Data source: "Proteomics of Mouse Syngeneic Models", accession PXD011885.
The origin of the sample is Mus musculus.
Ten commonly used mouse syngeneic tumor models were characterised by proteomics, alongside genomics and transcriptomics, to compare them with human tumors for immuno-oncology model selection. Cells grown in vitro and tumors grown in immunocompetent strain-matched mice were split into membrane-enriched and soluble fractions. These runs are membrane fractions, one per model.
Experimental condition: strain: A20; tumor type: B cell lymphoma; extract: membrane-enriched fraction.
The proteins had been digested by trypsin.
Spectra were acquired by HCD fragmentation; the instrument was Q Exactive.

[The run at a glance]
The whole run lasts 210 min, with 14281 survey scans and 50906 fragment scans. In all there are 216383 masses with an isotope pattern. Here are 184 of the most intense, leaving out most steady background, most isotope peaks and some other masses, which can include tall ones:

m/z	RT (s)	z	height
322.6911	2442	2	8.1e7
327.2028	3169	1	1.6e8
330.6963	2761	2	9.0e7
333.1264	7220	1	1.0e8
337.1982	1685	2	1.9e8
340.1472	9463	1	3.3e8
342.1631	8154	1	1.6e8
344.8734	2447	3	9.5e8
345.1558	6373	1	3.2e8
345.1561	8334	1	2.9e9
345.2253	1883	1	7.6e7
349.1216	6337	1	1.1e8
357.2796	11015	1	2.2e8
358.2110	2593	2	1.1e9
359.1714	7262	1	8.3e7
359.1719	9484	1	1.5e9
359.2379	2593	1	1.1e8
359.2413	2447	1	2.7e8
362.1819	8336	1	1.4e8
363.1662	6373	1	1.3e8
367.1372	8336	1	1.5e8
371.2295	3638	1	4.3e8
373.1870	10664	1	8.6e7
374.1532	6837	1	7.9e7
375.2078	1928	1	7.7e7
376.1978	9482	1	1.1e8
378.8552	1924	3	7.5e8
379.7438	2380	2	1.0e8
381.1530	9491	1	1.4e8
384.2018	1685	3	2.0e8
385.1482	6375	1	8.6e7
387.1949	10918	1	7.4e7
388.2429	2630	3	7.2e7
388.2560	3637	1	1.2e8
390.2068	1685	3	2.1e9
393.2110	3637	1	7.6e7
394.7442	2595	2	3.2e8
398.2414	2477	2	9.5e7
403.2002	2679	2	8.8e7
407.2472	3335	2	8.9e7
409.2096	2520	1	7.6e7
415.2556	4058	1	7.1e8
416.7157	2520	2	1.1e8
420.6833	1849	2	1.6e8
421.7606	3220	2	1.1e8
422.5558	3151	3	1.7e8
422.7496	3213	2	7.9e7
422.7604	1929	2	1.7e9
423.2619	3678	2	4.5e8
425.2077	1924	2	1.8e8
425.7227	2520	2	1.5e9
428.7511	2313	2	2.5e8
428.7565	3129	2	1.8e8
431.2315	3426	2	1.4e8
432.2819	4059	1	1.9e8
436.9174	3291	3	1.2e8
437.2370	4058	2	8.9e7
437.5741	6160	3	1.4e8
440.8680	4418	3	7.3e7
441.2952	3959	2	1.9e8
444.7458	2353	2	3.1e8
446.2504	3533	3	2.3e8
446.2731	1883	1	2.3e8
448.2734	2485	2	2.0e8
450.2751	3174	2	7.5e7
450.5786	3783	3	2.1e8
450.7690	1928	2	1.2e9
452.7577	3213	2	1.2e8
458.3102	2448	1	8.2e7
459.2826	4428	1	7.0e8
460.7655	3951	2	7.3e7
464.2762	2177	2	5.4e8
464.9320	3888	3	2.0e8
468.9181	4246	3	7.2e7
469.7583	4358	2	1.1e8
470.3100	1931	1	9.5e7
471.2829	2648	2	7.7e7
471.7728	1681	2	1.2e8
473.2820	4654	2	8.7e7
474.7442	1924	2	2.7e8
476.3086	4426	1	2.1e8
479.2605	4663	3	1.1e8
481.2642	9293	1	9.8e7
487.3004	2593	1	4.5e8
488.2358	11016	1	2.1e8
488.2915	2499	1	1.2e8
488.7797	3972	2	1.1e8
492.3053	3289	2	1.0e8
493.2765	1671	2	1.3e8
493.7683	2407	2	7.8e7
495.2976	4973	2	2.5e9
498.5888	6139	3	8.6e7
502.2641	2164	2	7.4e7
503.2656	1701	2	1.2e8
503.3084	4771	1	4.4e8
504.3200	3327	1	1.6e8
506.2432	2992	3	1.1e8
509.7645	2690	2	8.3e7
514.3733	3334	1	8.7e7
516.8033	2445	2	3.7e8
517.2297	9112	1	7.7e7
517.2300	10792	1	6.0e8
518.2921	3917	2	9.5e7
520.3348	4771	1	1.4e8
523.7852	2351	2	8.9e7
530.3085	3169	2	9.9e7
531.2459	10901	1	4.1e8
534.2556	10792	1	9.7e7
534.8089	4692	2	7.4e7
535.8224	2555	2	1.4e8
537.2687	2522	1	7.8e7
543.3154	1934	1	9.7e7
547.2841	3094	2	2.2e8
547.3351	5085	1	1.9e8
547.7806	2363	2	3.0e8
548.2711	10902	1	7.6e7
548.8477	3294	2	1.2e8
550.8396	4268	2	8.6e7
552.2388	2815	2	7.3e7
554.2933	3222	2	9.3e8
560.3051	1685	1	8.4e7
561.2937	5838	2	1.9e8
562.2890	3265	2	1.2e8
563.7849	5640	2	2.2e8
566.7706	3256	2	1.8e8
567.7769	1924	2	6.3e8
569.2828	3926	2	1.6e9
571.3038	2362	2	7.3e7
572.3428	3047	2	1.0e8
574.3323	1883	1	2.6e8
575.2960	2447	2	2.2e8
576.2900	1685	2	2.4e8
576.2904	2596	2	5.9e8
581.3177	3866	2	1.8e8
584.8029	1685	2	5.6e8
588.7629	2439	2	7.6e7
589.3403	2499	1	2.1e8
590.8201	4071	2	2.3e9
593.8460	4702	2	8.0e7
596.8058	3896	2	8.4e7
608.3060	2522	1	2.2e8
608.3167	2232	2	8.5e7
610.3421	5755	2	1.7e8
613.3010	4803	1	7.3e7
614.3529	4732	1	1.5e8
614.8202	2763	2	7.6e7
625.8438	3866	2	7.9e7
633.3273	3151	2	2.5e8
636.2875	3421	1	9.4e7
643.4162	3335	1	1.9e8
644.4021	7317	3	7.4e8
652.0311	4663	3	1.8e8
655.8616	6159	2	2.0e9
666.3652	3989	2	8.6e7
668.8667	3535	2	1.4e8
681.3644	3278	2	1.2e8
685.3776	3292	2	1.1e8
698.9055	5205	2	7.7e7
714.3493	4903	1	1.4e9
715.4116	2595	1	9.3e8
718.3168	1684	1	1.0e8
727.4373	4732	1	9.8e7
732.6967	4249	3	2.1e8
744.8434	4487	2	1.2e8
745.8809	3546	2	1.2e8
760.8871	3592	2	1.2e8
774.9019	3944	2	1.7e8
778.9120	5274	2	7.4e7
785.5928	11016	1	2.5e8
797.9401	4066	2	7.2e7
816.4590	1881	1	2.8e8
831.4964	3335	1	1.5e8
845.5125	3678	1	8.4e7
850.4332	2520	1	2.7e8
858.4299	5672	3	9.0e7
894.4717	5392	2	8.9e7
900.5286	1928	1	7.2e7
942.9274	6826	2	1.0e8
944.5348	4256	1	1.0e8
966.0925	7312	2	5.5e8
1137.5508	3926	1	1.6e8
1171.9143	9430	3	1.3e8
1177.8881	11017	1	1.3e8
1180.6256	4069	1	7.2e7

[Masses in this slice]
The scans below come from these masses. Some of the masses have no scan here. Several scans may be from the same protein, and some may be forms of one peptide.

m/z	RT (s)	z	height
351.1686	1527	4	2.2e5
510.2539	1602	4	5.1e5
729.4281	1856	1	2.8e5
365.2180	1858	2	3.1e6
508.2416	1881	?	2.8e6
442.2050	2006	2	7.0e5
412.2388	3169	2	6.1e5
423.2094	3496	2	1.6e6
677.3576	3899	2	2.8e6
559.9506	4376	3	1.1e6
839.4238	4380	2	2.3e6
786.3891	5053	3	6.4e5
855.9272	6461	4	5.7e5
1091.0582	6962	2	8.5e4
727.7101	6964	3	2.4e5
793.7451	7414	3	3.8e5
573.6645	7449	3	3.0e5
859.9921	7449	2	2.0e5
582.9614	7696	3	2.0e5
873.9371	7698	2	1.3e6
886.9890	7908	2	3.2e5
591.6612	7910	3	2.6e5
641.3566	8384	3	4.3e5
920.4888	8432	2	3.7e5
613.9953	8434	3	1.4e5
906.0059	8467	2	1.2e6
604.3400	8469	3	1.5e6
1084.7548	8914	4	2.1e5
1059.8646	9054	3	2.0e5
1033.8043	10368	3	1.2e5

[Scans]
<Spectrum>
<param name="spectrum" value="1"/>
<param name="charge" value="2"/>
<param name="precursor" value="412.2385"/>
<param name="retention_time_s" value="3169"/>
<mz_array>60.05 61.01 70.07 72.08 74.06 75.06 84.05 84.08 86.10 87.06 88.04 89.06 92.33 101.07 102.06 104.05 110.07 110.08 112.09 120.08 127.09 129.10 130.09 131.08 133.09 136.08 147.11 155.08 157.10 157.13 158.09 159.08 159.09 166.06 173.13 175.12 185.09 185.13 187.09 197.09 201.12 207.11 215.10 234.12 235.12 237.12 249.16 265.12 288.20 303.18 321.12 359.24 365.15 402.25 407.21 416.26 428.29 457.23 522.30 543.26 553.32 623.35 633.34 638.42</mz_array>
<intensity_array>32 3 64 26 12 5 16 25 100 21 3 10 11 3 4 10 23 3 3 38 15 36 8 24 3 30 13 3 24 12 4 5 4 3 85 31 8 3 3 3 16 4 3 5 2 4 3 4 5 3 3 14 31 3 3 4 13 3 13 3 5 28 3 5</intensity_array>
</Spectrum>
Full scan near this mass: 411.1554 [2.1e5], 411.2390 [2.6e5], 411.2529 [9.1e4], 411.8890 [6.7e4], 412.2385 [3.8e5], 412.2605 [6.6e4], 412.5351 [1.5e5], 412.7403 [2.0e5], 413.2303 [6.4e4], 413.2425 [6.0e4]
Identified fragments:
* 175.12 = y1
* 359.24 = y3
* 522.30 = y4
* 623.35 = y5
* 201.12 = b2
* 158.09 = y1-NH3
* 303.18 = y5-H2O^2
* 60.05 = a1
* 173.13 = a2
* 74.06 = Imm-T
* 86.10 = Imm-L/I
* 112.09 = Imm-R-NH3
* 136.08 = Imm-Y
Proposed peptides:
  SLTYLAR, very likely
Source protein: Protein-tyrosine sulfotransferase 1 (Tpst1, O70281)

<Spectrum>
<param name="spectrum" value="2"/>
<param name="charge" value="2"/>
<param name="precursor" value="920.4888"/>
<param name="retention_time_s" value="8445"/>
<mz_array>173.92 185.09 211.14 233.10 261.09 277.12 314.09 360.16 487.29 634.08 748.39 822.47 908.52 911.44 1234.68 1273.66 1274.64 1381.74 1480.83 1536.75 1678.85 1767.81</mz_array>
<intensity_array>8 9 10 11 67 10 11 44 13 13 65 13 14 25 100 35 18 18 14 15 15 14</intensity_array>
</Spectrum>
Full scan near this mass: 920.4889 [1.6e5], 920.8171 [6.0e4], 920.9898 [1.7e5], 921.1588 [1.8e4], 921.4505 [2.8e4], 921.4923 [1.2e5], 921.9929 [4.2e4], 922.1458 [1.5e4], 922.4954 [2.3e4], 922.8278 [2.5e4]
Identified fragments:
* 748.39 = y6
* 911.44 = y7
* 1234.68 = y10
* 1381.74 = y11
* 1480.83 = y12
* 261.09 = b2
* 360.16 = b3
* 233.10 = a2
* 211.14 = int(PL)
* 277.12 = int(FE)
* 487.29 = int(PLLY)
Proposed peptides:
  EMVVFPLLYPEVFEK, very likely
Source protein: ATPase family AAA domain-containing protein 2 (Atad2, Q8CDM1)

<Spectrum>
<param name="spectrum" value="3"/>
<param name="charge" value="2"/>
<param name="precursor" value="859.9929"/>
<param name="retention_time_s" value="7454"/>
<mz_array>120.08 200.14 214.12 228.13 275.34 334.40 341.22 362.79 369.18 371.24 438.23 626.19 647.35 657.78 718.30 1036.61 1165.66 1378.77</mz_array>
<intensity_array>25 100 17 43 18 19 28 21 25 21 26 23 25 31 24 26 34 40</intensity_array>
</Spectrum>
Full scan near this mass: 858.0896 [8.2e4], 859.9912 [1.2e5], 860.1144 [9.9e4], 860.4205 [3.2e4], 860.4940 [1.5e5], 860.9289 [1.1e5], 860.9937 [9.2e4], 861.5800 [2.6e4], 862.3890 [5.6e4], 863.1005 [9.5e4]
Identified fragments:
* 1036.61 = y9
* 1165.66 = y10
* 1378.77 = y12
* 228.13 = b2
* 341.22 = b3
* 438.23 = b4-NH3
* 200.14 = a2
* 214.12 = int(NV)
* 120.08 = Imm-F
Proposed peptides:
  NLLNVESSLLFTQIK, very likely
Source protein: Centromere protein C (Cenpc, P49452)

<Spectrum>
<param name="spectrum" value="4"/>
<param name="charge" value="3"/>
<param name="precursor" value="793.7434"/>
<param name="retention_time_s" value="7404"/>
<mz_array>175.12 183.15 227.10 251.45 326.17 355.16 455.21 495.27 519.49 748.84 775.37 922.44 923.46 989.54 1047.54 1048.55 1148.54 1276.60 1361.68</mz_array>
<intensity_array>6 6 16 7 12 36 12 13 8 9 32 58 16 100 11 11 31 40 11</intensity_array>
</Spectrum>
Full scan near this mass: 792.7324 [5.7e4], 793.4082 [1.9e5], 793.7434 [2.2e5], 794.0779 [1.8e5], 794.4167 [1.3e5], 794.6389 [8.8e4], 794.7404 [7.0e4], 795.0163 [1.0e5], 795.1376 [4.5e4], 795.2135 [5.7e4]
Identified fragments: -
Proposed peptides: unassigned

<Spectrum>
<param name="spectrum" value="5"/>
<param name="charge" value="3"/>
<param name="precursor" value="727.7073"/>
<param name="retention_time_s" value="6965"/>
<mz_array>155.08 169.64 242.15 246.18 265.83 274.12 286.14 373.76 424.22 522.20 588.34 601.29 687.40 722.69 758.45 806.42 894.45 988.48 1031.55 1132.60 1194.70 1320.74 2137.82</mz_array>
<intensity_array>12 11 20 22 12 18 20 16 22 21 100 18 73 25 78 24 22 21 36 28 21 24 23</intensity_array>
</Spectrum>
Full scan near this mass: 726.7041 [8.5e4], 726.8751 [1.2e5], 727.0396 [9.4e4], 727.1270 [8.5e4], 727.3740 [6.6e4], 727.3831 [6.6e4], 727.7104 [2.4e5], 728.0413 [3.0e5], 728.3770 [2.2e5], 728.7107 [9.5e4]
Identified fragments:
* 246.18 = y2
* 588.34 = y6
* 687.40 = y7
* 758.45 = y8
* 1031.55 = y10
* 1132.60 = y11
* 242.15 = b2
* 424.22 = b4-NH3
* 274.12 = int(C(cam)L)
* 286.14 = int(GLD)
Proposed peptides:
  QLAQFC(cam)SITTC(cam)LAVGGLDVK, very likely
Source protein: Probable ATP-dependent RNA helicase DDX27 (Ddx27, Q921N6)

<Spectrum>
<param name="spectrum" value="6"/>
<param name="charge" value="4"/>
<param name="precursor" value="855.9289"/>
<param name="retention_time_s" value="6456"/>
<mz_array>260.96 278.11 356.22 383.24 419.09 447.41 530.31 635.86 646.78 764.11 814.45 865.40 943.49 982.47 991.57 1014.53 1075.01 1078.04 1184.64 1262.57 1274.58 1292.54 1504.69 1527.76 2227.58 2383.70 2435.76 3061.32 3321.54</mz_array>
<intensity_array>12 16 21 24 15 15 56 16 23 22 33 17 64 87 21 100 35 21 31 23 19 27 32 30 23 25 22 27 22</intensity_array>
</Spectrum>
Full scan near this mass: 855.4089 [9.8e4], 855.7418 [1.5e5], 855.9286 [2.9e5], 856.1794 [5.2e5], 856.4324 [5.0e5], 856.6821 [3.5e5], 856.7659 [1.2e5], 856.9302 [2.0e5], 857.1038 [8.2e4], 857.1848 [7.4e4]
Identified fragments:
* 383.24 = y3
* 530.31 = y4
* 814.45 = y7
* 943.49 = y8
* 1014.53 = y9
* 1184.64 = y11
* 1527.76 = y14
* 356.22 = b3
* 278.11 = int(YN)
Proposed peptides:
  ILESQSSSSHLADYVLYNNDGLAENGIFHVK, very likely
Source protein: Alpha-mannosidase 2 (Man2a1, P27046)

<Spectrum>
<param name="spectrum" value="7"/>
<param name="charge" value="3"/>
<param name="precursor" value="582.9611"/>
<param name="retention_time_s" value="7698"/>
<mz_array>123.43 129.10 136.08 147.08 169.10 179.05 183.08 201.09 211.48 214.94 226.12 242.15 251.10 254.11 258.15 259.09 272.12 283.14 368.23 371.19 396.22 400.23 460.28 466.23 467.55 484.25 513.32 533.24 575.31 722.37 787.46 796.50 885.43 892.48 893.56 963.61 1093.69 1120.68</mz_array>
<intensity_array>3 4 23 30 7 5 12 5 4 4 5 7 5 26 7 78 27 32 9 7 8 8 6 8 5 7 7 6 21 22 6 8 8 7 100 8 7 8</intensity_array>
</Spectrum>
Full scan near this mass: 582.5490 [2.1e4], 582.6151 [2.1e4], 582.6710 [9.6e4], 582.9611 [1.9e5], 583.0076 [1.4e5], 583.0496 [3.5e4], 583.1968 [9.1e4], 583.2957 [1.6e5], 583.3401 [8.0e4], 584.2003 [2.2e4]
Identified fragments:
* 460.28 = y4
* 575.31 = y5
* 722.37 = y6
* 885.43 = y7
* 242.15 = b2
* 129.10 = y1-H2O
* 258.15 = y2-H2O
* 136.08 = Imm-Y
Proposed peptides:
  IQFGTLSDYFDALEK, very likely
Source protein: Alpha-mannosidase 2 (Man2a1, P27046)

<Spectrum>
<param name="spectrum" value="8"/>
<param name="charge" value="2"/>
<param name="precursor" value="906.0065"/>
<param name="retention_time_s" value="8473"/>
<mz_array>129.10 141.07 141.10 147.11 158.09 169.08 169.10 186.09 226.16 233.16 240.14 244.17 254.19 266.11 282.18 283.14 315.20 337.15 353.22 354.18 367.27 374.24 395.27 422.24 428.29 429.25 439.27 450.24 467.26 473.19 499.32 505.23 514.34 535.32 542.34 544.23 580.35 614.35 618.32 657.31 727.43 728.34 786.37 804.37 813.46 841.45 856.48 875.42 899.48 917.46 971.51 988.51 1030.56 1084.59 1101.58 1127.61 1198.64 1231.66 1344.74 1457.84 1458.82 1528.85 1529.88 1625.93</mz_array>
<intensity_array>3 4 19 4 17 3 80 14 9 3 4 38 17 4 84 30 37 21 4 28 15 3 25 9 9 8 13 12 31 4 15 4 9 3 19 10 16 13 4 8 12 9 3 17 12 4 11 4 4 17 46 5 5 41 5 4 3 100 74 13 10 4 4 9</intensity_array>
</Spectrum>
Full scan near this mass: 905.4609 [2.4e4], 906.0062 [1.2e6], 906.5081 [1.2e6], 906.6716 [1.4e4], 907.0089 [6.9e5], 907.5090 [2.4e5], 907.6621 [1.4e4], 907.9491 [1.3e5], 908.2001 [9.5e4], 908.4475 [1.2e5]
Identified fragments:
* 147.11 = y1
* 244.17 = y2
* 315.20 = y3
* 428.29 = y4
* 499.32 = y5
* 614.35 = y6
* 856.48 = y8
* 971.51 = y9
* 1084.59 = y10
* 1231.66 = y11
* 1344.74 = y12
* 1457.84 = y13
* 1528.85 = y14
* 1625.93 = y15
* 813.46 = y15^2
* 186.09 = b2
* 283.14 = b3
* 354.18 = b4
* 467.26 = b5
* 580.35 = b6
* 129.10 = y1-H2O
* 226.16 = y2-H2O
* 266.11 = b3-NH3
* 337.15 = b4-NH3
* 450.24 = b5-NH3
* 158.09 = a2
* 439.27 = a5
* 141.10 = int(AP-CO)
* 169.10 = int(AP)
* 240.14 = int(APA)
* 282.18 = int(PAI)
* 353.22 = int(APAI)
* 374.24 = int(IIF)
* 395.27 = int(PAII)
* 473.19 = int(DELD)
* 505.23 = int(FIDE)
* 542.34 = int(PAIIF)
Proposed peptides:
  NAPAIIFIDELDAIAPK, near certain
Source protein: Transitional endoplasmic reticulum ATPase (Vcp, Q01853)

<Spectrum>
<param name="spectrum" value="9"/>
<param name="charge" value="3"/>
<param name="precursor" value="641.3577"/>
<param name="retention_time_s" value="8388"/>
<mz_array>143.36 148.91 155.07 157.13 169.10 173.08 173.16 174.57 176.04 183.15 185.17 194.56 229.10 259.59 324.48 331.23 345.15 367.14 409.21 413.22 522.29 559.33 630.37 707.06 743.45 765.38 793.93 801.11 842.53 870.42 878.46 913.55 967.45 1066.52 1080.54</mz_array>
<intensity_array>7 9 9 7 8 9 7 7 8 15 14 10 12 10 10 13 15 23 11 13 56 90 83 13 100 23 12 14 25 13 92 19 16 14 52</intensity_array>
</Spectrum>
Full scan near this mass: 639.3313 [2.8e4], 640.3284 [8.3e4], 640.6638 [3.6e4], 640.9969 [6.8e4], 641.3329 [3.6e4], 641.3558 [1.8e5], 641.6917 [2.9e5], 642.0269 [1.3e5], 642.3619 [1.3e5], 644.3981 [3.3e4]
Identified fragments:
* 331.23 = y3
* 559.33 = y5
* 630.37 = y6
* 743.45 = y7
* 842.53 = y8
* 913.55 = y9
* 522.29 = b5
* 878.46 = b8
* 1080.54 = b10
* 183.15 = a2
* 169.10 = int(AP)
* 229.10 = int(PM)
* 409.21 = int(PPDV)
* 413.22 = int(IAPM)
Proposed peptides:
  IPPDVLQDMAVIAPMLAK, very likely
Source protein: Protein-tyrosine sulfotransferase 1 (Tpst1, O70281)

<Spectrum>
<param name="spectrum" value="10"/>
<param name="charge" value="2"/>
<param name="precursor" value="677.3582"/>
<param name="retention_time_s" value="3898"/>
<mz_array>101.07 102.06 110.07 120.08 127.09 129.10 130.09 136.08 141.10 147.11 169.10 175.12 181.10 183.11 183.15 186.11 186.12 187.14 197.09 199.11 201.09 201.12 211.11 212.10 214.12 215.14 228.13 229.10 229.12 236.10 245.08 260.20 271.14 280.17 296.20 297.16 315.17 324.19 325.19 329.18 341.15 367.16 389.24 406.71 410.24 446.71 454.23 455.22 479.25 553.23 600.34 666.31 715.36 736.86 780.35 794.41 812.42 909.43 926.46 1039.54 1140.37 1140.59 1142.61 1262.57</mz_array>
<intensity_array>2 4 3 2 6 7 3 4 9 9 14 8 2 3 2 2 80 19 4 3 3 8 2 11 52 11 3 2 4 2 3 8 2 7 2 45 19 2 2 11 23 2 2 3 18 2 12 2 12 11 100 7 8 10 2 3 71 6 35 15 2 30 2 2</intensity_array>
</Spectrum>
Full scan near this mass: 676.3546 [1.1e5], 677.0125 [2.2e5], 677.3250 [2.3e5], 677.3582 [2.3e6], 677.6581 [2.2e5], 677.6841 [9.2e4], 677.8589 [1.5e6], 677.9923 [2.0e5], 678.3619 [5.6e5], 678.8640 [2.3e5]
Identified fragments:
* 147.11 = y1
* 260.20 = y2
* 389.24 = y3
* 600.34 = y5
* 715.36 = y6
* 812.42 = y7
* 406.71 = y7^2
* 926.46 = y8
* 1039.54 = y9
* 1140.59 = y10
* 214.12 = b2
* 315.17 = b3
* 129.10 = y1-H2O
* 130.09 = y1-NH3
* 794.41 = y7-H2O
* 909.43 = y8-NH3
* 455.22 = y8-NH3^2
* 197.09 = b2-NH3
* 297.16 = b3-H2O
* 410.24 = b4-H2O
* 186.12 = a2
* 183.11 = int(VT-H2O)
* 187.14 = int(TL-CO)
* 201.12 = int(VT)
* 212.10 = int(NP)
* 215.14 = int(TL)
* 228.13 = int(LN)
* 325.19 = int(LNP)
* 329.18 = int(TLN)
* 341.15 = int(PNE)
* 454.23 = int(PNEI)
* 553.23 = int(PDPNE)
* 666.31 = int(PDPNEI)
* 102.06 = Imm-E
Proposed peptides:
  NVTLNPDPNEIK, near certain
Source protein: Isopentenyl-diphosphate Delta-isomerase 1 (Idi1, P58044)

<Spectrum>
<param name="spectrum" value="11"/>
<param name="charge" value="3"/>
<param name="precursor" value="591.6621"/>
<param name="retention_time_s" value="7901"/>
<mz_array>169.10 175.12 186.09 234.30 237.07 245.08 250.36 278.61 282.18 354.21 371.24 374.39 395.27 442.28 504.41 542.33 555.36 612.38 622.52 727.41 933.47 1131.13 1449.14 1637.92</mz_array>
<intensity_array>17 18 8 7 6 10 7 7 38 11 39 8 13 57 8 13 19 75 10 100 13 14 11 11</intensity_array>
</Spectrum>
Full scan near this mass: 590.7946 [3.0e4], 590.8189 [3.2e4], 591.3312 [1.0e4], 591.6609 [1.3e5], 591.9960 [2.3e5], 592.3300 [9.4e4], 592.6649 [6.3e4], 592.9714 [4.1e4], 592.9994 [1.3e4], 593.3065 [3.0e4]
Identified fragments:
* 175.12 = y1
* 371.24 = y3
* 442.28 = y4
* 555.36 = y5
* 612.38 = y6
* 727.41 = y7
* 169.10 = b2
* 282.18 = b3
* 395.27 = b4
* 542.33 = b5
* 933.47 = b8
* 354.21 = y3-NH3
* 245.08 = int(DE)
Proposed peptides:
  PAIIFFDEIDGLAPVR, near certain
Source protein: ATPase family AAA domain-containing protein 2 (Atad2, Q8CDM1)

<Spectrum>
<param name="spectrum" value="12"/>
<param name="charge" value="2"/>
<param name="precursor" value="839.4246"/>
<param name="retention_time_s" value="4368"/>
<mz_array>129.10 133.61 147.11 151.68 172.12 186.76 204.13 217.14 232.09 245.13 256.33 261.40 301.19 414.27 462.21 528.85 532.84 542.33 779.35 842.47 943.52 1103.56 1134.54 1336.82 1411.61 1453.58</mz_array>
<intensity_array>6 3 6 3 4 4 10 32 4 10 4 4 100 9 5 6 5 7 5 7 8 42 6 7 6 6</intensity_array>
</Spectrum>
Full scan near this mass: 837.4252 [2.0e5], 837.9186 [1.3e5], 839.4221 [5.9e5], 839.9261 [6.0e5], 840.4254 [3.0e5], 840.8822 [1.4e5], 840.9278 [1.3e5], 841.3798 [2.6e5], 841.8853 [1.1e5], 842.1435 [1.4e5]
Identified fragments:
* 147.11 = y1
* 204.13 = y2
* 301.19 = y3
* 414.27 = y4
* 542.33 = y5
* 842.47 = y8
* 943.52 = y9
* 1103.56 = y10
* 245.13 = b2
* 129.10 = y1-H2O
* 217.14 = a2
* 232.09 = int(SSG)
Proposed peptides:
  MLSSGVC(cam)TSNVQLPGK, near certain
Source protein: Retinol dehydrogenase 11 (Rdh11, Q9QYF1)

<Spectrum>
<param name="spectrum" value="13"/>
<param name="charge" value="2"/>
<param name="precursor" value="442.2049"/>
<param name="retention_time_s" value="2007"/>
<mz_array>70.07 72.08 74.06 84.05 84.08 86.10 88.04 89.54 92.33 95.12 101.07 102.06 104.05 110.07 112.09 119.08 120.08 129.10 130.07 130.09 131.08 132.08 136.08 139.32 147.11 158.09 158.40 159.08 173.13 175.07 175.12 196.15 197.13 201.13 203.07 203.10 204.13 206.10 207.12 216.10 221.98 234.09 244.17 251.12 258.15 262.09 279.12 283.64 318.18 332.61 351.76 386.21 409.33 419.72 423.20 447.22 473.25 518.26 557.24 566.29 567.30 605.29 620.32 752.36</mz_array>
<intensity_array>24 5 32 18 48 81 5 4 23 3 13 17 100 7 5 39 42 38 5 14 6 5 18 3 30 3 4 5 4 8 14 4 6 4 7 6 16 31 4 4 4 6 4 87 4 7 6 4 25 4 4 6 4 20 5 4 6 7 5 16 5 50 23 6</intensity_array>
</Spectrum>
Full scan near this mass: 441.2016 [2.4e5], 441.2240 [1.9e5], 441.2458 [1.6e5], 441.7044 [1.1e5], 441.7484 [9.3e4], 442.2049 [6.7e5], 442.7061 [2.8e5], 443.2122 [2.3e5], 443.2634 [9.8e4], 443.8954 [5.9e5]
Identified fragments:
* 147.11 = y1
* 204.13 = y2
* 318.18 = y3
* 447.22 = y4
* 518.26 = y5
* 605.29 = y6
* 752.36 = y7
* 279.12 = b2
* 129.10 = y1-H2O
* 130.09 = y1-NH3
* 251.12 = a2
* 84.05 = Imm-E-H2O
* 84.08 = Imm-K-NH3
* 102.06 = Imm-E
* 104.05 = Imm-M
* 120.08 = Imm-F
Proposed peptides:
  MFSAENGK, near certain
Source protein: Transaldolase (Taldo1, Q93092)

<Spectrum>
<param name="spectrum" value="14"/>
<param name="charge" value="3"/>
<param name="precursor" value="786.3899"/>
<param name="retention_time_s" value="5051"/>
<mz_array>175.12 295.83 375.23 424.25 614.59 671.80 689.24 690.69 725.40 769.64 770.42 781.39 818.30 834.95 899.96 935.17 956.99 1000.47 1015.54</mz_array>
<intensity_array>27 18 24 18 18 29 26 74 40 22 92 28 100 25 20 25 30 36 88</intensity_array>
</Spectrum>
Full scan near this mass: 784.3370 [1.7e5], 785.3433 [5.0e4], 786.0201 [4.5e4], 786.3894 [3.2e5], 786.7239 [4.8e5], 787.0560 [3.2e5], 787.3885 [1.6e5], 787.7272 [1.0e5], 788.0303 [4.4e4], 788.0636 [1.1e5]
Identified fragments:
* 175.12 = y1
* 375.23 = y3
* 1015.54 = y9
* 770.42 = y14^2
* 834.95 = y15^2
* 956.99 = y17^2
* 818.30 = b6
* 671.80 = b11^2
Proposed peptides:
  (ac)-MDRDEEPLSARPALETESLR, very likely
Source protein: Selenoprotein S (Selenos, Q9BCZ4)

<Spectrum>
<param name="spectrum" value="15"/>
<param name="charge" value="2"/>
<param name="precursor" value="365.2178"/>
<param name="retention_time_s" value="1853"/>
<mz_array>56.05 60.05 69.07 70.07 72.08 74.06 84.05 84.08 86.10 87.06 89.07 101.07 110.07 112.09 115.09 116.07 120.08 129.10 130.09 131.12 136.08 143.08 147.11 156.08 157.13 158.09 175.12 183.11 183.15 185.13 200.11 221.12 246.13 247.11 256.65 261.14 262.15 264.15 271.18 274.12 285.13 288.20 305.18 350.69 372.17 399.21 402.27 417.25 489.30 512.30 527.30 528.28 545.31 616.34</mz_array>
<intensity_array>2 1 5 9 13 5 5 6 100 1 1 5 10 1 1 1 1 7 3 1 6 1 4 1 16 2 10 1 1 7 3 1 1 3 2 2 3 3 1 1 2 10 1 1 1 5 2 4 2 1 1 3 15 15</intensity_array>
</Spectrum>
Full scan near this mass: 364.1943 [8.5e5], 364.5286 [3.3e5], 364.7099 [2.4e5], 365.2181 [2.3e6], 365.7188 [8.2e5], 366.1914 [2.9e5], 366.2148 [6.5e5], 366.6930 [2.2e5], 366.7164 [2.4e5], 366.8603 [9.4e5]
Identified fragments:
* 147.11 = y1
* 417.25 = y4
* 545.31 = y5
* 616.34 = y6
* 185.13 = b2
* 129.10 = y1-H2O
* 130.09 = y1-NH3
* 271.18 = y3-H2O
* 528.28 = y5-NH3
* 157.13 = a2
* 115.09 = int(AA-CO)
* 143.08 = int(AA)
* 84.05 = Imm-Q-NH3
* 84.08 = Imm-K-NH3
* 86.10 = Imm-L/I
* 101.07 = Imm-Q
Proposed peptides:
  LAQQAAK, very likely
Source protein: Large ribosomal subunit protein bL9m (Mrpl9, Q99N94) (or a close relative)

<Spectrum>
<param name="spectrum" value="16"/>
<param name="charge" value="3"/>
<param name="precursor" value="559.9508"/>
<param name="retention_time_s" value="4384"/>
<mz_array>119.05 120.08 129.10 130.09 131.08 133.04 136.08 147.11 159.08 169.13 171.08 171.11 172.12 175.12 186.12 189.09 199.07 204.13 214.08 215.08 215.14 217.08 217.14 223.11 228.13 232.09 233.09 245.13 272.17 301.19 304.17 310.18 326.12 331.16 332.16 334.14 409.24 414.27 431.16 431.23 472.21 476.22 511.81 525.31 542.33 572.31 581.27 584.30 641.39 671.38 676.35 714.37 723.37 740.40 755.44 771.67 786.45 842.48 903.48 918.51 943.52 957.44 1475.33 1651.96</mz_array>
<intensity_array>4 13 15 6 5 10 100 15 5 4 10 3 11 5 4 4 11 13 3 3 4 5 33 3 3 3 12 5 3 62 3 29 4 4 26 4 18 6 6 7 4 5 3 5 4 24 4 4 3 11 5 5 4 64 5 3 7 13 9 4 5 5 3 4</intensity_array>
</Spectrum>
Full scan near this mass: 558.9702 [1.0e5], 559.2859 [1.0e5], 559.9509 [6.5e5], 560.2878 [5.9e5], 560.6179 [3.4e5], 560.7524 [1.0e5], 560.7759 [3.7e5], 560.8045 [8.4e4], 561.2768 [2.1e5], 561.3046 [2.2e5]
Same neutral mass as scan 12, at another charge and at about the same time. Shared peaks include scan 12's b2, y1, y2, y3, y4, y5, y8 and y9.
Identified fragments:
* 147.11 = y1
* 204.13 = y2
* 301.19 = y3
* 414.27 = y4
* 542.33 = y5
* 641.39 = y6
* 755.44 = y7
* 842.48 = y8
* 943.52 = y9
* 245.13 = b2
* 332.16 = b3
* 476.22 = b5
* 129.10 = y1-H2O
* 130.09 = y1-NH3
* 186.12 = y2-H2O
* 525.31 = y5-NH3
* 217.14 = a2
* 304.17 = a3
* 214.08 = int(SSG-H2O)
* 232.09 = int(SSG)
* 331.16 = int(SSGV)
* 133.04 = Imm-C(cam)
Proposed peptides:
  MLSSGVC(cam)TSNVQLPGK, near certain
Source protein: Retinol dehydrogenase 11 (Rdh11, Q9QYF1)

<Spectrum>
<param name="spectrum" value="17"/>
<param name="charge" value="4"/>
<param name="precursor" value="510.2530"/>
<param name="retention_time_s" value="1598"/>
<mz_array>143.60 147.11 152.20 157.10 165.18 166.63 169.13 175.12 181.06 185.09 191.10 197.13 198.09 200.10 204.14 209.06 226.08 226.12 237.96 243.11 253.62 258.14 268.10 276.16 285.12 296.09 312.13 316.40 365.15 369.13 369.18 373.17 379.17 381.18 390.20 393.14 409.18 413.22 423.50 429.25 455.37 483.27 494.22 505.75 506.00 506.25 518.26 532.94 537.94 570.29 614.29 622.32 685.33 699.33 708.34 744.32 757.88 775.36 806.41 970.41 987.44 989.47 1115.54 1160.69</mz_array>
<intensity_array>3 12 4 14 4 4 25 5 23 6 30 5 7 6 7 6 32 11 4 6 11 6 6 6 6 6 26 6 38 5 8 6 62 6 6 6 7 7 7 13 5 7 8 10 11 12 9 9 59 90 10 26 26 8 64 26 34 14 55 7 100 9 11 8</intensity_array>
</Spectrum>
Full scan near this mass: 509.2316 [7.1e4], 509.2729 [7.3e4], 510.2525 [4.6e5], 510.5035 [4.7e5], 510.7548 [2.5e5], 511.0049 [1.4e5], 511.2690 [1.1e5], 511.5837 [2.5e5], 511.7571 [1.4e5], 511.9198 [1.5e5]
Identified fragments:
* 147.11 = y1
* 276.16 = y2
* 390.20 = y3
* 518.26 = y4
* 775.36 = y6
* 987.44 = y8
* 494.22 = y8^2
* 1115.54 = y9
* 622.32 = y10^2
* 708.34 = y12^2
* 757.88 = y13^2
* 806.41 = y14^2
* 537.94 = y14^3
* 570.29 = y15^3
* 243.11 = b2
* 258.14 = y2-H2O
* 373.17 = y3-NH3
* 970.41 = y8-NH3
* 699.33 = y12-H2O^2
* 226.08 = b2-NH3
* 312.13 = b3-H2O
* 409.18 = b4-H2O
* 505.75 = prec-H2O^4
* 506.00 = prec-NH3^4
* 157.10 = int(VG)
* 169.13 = int(PV-CO)
* 185.09 = int(SP)
* 197.13 = int(PV)
* 369.18 = int(PVGD)
* 429.25 = int(GDKK)
* 506.25 = prec-NH3^4 13C
Proposed peptides:
  QNSPPVGDKKPDQEQNEK, near certain
Source protein: ATPase family AAA domain-containing protein 2 (Atad2, Q8CDM1)

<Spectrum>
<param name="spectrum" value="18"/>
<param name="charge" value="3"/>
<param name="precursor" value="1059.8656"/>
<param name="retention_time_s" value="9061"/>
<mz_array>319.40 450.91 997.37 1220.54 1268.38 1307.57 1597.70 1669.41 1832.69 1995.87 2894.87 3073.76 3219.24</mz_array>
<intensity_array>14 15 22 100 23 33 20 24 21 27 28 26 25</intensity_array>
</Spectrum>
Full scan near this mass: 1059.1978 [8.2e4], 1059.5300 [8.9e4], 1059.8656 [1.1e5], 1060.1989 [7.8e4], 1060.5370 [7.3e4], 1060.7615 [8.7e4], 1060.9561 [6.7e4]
Identified fragments:
* 1220.54 = y10
* 1307.57 = y11
Proposed peptides:
  FTVYTLDIPVLFGISTTSPEEAC(cam)SQMIR at M+2, toss-up
Source protein: ATPase family AAA domain-containing protein 2 (Atad2, Q8CDM1), if the peptide is right

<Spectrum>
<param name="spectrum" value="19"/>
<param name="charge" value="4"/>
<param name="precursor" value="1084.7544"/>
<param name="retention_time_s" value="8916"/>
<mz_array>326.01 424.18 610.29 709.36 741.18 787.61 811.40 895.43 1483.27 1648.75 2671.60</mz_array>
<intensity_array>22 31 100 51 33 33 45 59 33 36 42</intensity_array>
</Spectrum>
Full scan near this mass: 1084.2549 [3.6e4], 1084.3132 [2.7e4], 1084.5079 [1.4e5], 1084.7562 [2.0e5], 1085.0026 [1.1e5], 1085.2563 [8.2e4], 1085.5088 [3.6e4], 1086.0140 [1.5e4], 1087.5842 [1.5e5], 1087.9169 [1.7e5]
Identified fragments:
* 610.29 = y5
* 709.36 = y6
* 895.43 = y7
Proposed peptides:
  TPQEGAQTSLYC(cam)ALTEGLESLSGSHFSDC(cam)QLAWVSYQGR at M+2, toss-up
Source protein: Retinol dehydrogenase 11 (Rdh11, Q9QYF1), if the peptide is right

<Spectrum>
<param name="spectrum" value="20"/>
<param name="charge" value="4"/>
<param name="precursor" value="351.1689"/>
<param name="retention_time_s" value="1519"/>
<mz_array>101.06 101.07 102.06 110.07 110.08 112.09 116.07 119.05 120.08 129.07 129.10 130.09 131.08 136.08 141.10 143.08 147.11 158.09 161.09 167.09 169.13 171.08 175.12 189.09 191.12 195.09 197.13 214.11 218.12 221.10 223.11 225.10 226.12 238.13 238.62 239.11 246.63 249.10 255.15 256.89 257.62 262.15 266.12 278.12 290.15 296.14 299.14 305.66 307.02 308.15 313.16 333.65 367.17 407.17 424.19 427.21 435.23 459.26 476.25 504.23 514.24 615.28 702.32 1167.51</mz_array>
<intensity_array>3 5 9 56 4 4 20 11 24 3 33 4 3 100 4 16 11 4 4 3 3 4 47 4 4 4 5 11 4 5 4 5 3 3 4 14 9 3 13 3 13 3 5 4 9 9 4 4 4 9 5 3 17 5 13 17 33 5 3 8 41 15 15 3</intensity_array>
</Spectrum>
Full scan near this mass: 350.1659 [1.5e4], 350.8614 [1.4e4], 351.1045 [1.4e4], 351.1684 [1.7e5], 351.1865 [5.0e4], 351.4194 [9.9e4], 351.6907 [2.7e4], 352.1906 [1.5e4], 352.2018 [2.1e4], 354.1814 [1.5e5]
Identified fragments:
* 175.12 = y1
* 290.15 = y2
* 427.21 = y3
* 214.11 = y3^2
* 514.24 = y4
* 257.62 = y4^2
* 615.28 = y5
* 308.15 = y5^2
* 702.32 = y6
* 296.14 = b3
* 424.19 = b4
* 158.09 = y1-NH3
* 299.14 = y5-H2O^2
* 278.12 = b3-H2O
* 407.17 = b4-NH3
* 131.08 = a2
* 161.09 = int(ST-CO)
* 171.08 = int(ST-H2O)
* 189.09 = int(ST)
* 221.10 = int(TH-H2O)
* 225.10 = int(SH)
* 238.13 = int(HQ-CO)
* 239.11 = int(TH)
* 266.12 = int(HQ)
* 367.17 = int(THQ)
* 101.07 = Imm-Q
* 110.07 = Imm-H
* 112.09 = Imm-R-NH3
* 136.08 = Imm-Y
Proposed peptides:
  GTHQLYSTSHDR, near certain
Source protein: U3 small nucleolar RNA-interacting protein 2 (Rrp9, Q91WM3)

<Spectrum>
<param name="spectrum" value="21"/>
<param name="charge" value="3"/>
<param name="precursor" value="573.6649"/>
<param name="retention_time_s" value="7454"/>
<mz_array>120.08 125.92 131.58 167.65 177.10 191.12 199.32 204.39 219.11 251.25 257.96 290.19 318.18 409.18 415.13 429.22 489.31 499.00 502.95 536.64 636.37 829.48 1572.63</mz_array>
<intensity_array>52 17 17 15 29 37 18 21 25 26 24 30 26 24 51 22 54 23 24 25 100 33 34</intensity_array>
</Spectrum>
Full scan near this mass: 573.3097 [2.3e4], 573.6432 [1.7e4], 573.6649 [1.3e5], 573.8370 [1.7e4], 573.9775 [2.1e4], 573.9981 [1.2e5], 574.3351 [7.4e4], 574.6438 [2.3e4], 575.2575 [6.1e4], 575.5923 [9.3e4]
Identified fragments:
* 489.31 = y4
* 636.37 = y5
* 120.08 = Imm-F
Proposed peptides:
  NLLNVESSLLFTQIK, toss-up
Source protein: Centromere protein C (Cenpc, P49452), if the peptide is right

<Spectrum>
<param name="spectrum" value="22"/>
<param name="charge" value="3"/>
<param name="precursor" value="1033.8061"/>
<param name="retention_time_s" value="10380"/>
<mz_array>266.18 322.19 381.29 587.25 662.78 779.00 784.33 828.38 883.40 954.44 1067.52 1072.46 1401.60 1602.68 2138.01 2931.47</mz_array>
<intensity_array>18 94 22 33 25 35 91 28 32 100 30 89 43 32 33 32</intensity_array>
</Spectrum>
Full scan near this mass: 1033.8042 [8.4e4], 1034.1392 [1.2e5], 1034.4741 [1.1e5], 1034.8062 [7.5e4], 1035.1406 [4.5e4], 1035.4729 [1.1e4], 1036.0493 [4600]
Identified fragments:
* 322.19 = y2
* 784.33 = y6
* 883.40 = y7
* 954.44 = y8
* 1067.52 = y9
* 828.38 = b7
* 1072.46 = b9
* 1401.60 = b12
Proposed peptides:
  M(ox)DLIDLE(-h2o)DETIDAEVMNSLAVTMDDFR, long shot
  M(ox)D(-h2o)LIDLEDETIDAEVMNSLAVTMDDFR, long shot
  M(ox)DLID(-h2o)LEDETIDAEVMNSLAVTMDDFR, long shot
The site of the modification is ambiguous.
Source protein: Transitional endoplasmic reticulum ATPase (Vcp, Q01853), if the peptide is right

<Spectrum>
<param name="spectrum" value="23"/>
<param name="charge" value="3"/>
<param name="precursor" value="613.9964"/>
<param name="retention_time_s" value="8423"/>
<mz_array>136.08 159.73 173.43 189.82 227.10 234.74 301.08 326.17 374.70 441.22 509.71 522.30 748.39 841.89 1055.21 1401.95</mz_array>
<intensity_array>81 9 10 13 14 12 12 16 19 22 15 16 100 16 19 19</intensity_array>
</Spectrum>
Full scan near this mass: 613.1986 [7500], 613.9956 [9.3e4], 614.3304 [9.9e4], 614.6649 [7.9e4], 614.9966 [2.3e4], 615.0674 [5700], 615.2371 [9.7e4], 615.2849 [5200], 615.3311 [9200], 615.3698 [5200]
Identified fragments:
* 522.30 = y4
* 326.17 = y5^2
* 748.39 = y6
* 374.70 = y6^2
* 441.22 = b4-H2O
* 227.10 = int(PE)
* 136.08 = Imm-Y
Proposed peptides:
  EMVVFPLLYPEVFEK, toss-up
Source protein: ATPase family AAA domain-containing protein 2 (Atad2, Q8CDM1), if the peptide is right

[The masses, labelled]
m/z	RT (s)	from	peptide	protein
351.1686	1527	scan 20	GTHQLYSTSHDR	Rrp9
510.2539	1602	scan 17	QNSPPVGDKKPDQEQNEK	Atad2
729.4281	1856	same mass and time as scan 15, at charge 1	LAQQAAK	Mrpl9 (or a close relative)
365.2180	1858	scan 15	LAQQAAK	Mrpl9 (or a close relative)
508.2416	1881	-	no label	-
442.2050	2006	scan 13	MFSAENGK	Taldo1
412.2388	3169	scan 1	SLTYLAR	Tpst1
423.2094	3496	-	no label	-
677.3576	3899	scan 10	NVTLNPDPNEIK	Idi1
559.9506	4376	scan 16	MLSSGVC(cam)TSNVQLPGK	Rdh11
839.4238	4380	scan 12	MLSSGVC(cam)TSNVQLPGK	Rdh11
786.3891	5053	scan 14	(ac)-MDRDEEPLSARPALETESLR	Selenos
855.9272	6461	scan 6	ILESQSSSSHLADYVLYNNDGLAENGIFHVK	Man2a1
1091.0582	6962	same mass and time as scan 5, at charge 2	QLAQFC(cam)SITTC(cam)LAVGGLDVK	Ddx27
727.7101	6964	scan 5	QLAQFC(cam)SITTC(cam)LAVGGLDVK	Ddx27
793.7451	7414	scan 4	no label	-
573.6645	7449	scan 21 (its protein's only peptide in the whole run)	NLLNVESSLLFTQIK (uncertain)	Cenpc, if the peptide is right (rests on one peptide)
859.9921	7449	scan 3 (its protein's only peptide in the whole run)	NLLNVESSLLFTQIK	Cenpc (rests on one peptide)
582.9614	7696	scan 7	IQFGTLSDYFDALEK	Man2a1
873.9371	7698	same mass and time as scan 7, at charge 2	IQFGTLSDYFDALEK	Man2a1
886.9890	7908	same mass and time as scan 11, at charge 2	PAIIFFDEIDGLAPVR	Atad2
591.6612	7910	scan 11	PAIIFFDEIDGLAPVR	Atad2
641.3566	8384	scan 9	IPPDVLQDMAVIAPMLAK	Tpst1
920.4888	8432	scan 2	EMVVFPLLYPEVFEK	Atad2
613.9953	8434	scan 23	EMVVFPLLYPEVFEK (uncertain)	Atad2, if the peptide is right
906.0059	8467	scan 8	NAPAIIFIDELDAIAPK	Vcp
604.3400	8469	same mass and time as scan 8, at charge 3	NAPAIIFIDELDAIAPK	Vcp
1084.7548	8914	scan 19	TPQEGAQTSLYC(cam)ALTEGLESLSGSHFSDC(cam)QLAWVSYQGR at M+2 (only a guess)	Rdh11, if the peptide is right
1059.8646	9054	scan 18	FTVYTLDIPVLFGISTTSPEEAC(cam)SQMIR at M+2 (uncertain)	Atad2, if the peptide is right
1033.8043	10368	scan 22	M(ox)DLIDLE(-h2o)DETIDAEVMNSLAVTMDDFR (only a guess)	Vcp, if the peptide is right

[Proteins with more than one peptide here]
- Scans 1 and 9: 2 peptides of Protein-tyrosine sulfotransferase 1 (Tpst1, O70281). These scans cover residues 166-172 and 306-323 of its 370 residues.
- Scans 2, 11 and 17: 3 peptides of ATPase family AAA domain-containing protein 2 (Atad2, Q8CDM1). These scans cover residues 95-109, 180-195 and 778-795 of its 1040 residues. Scans 18 and 23 may belong here too.
- Scans 6 and 7: 2 peptides of Alpha-mannosidase 2 (Man2a1, P27046). These scans cover residues 458-472 and 720-750 of its 1150 residues.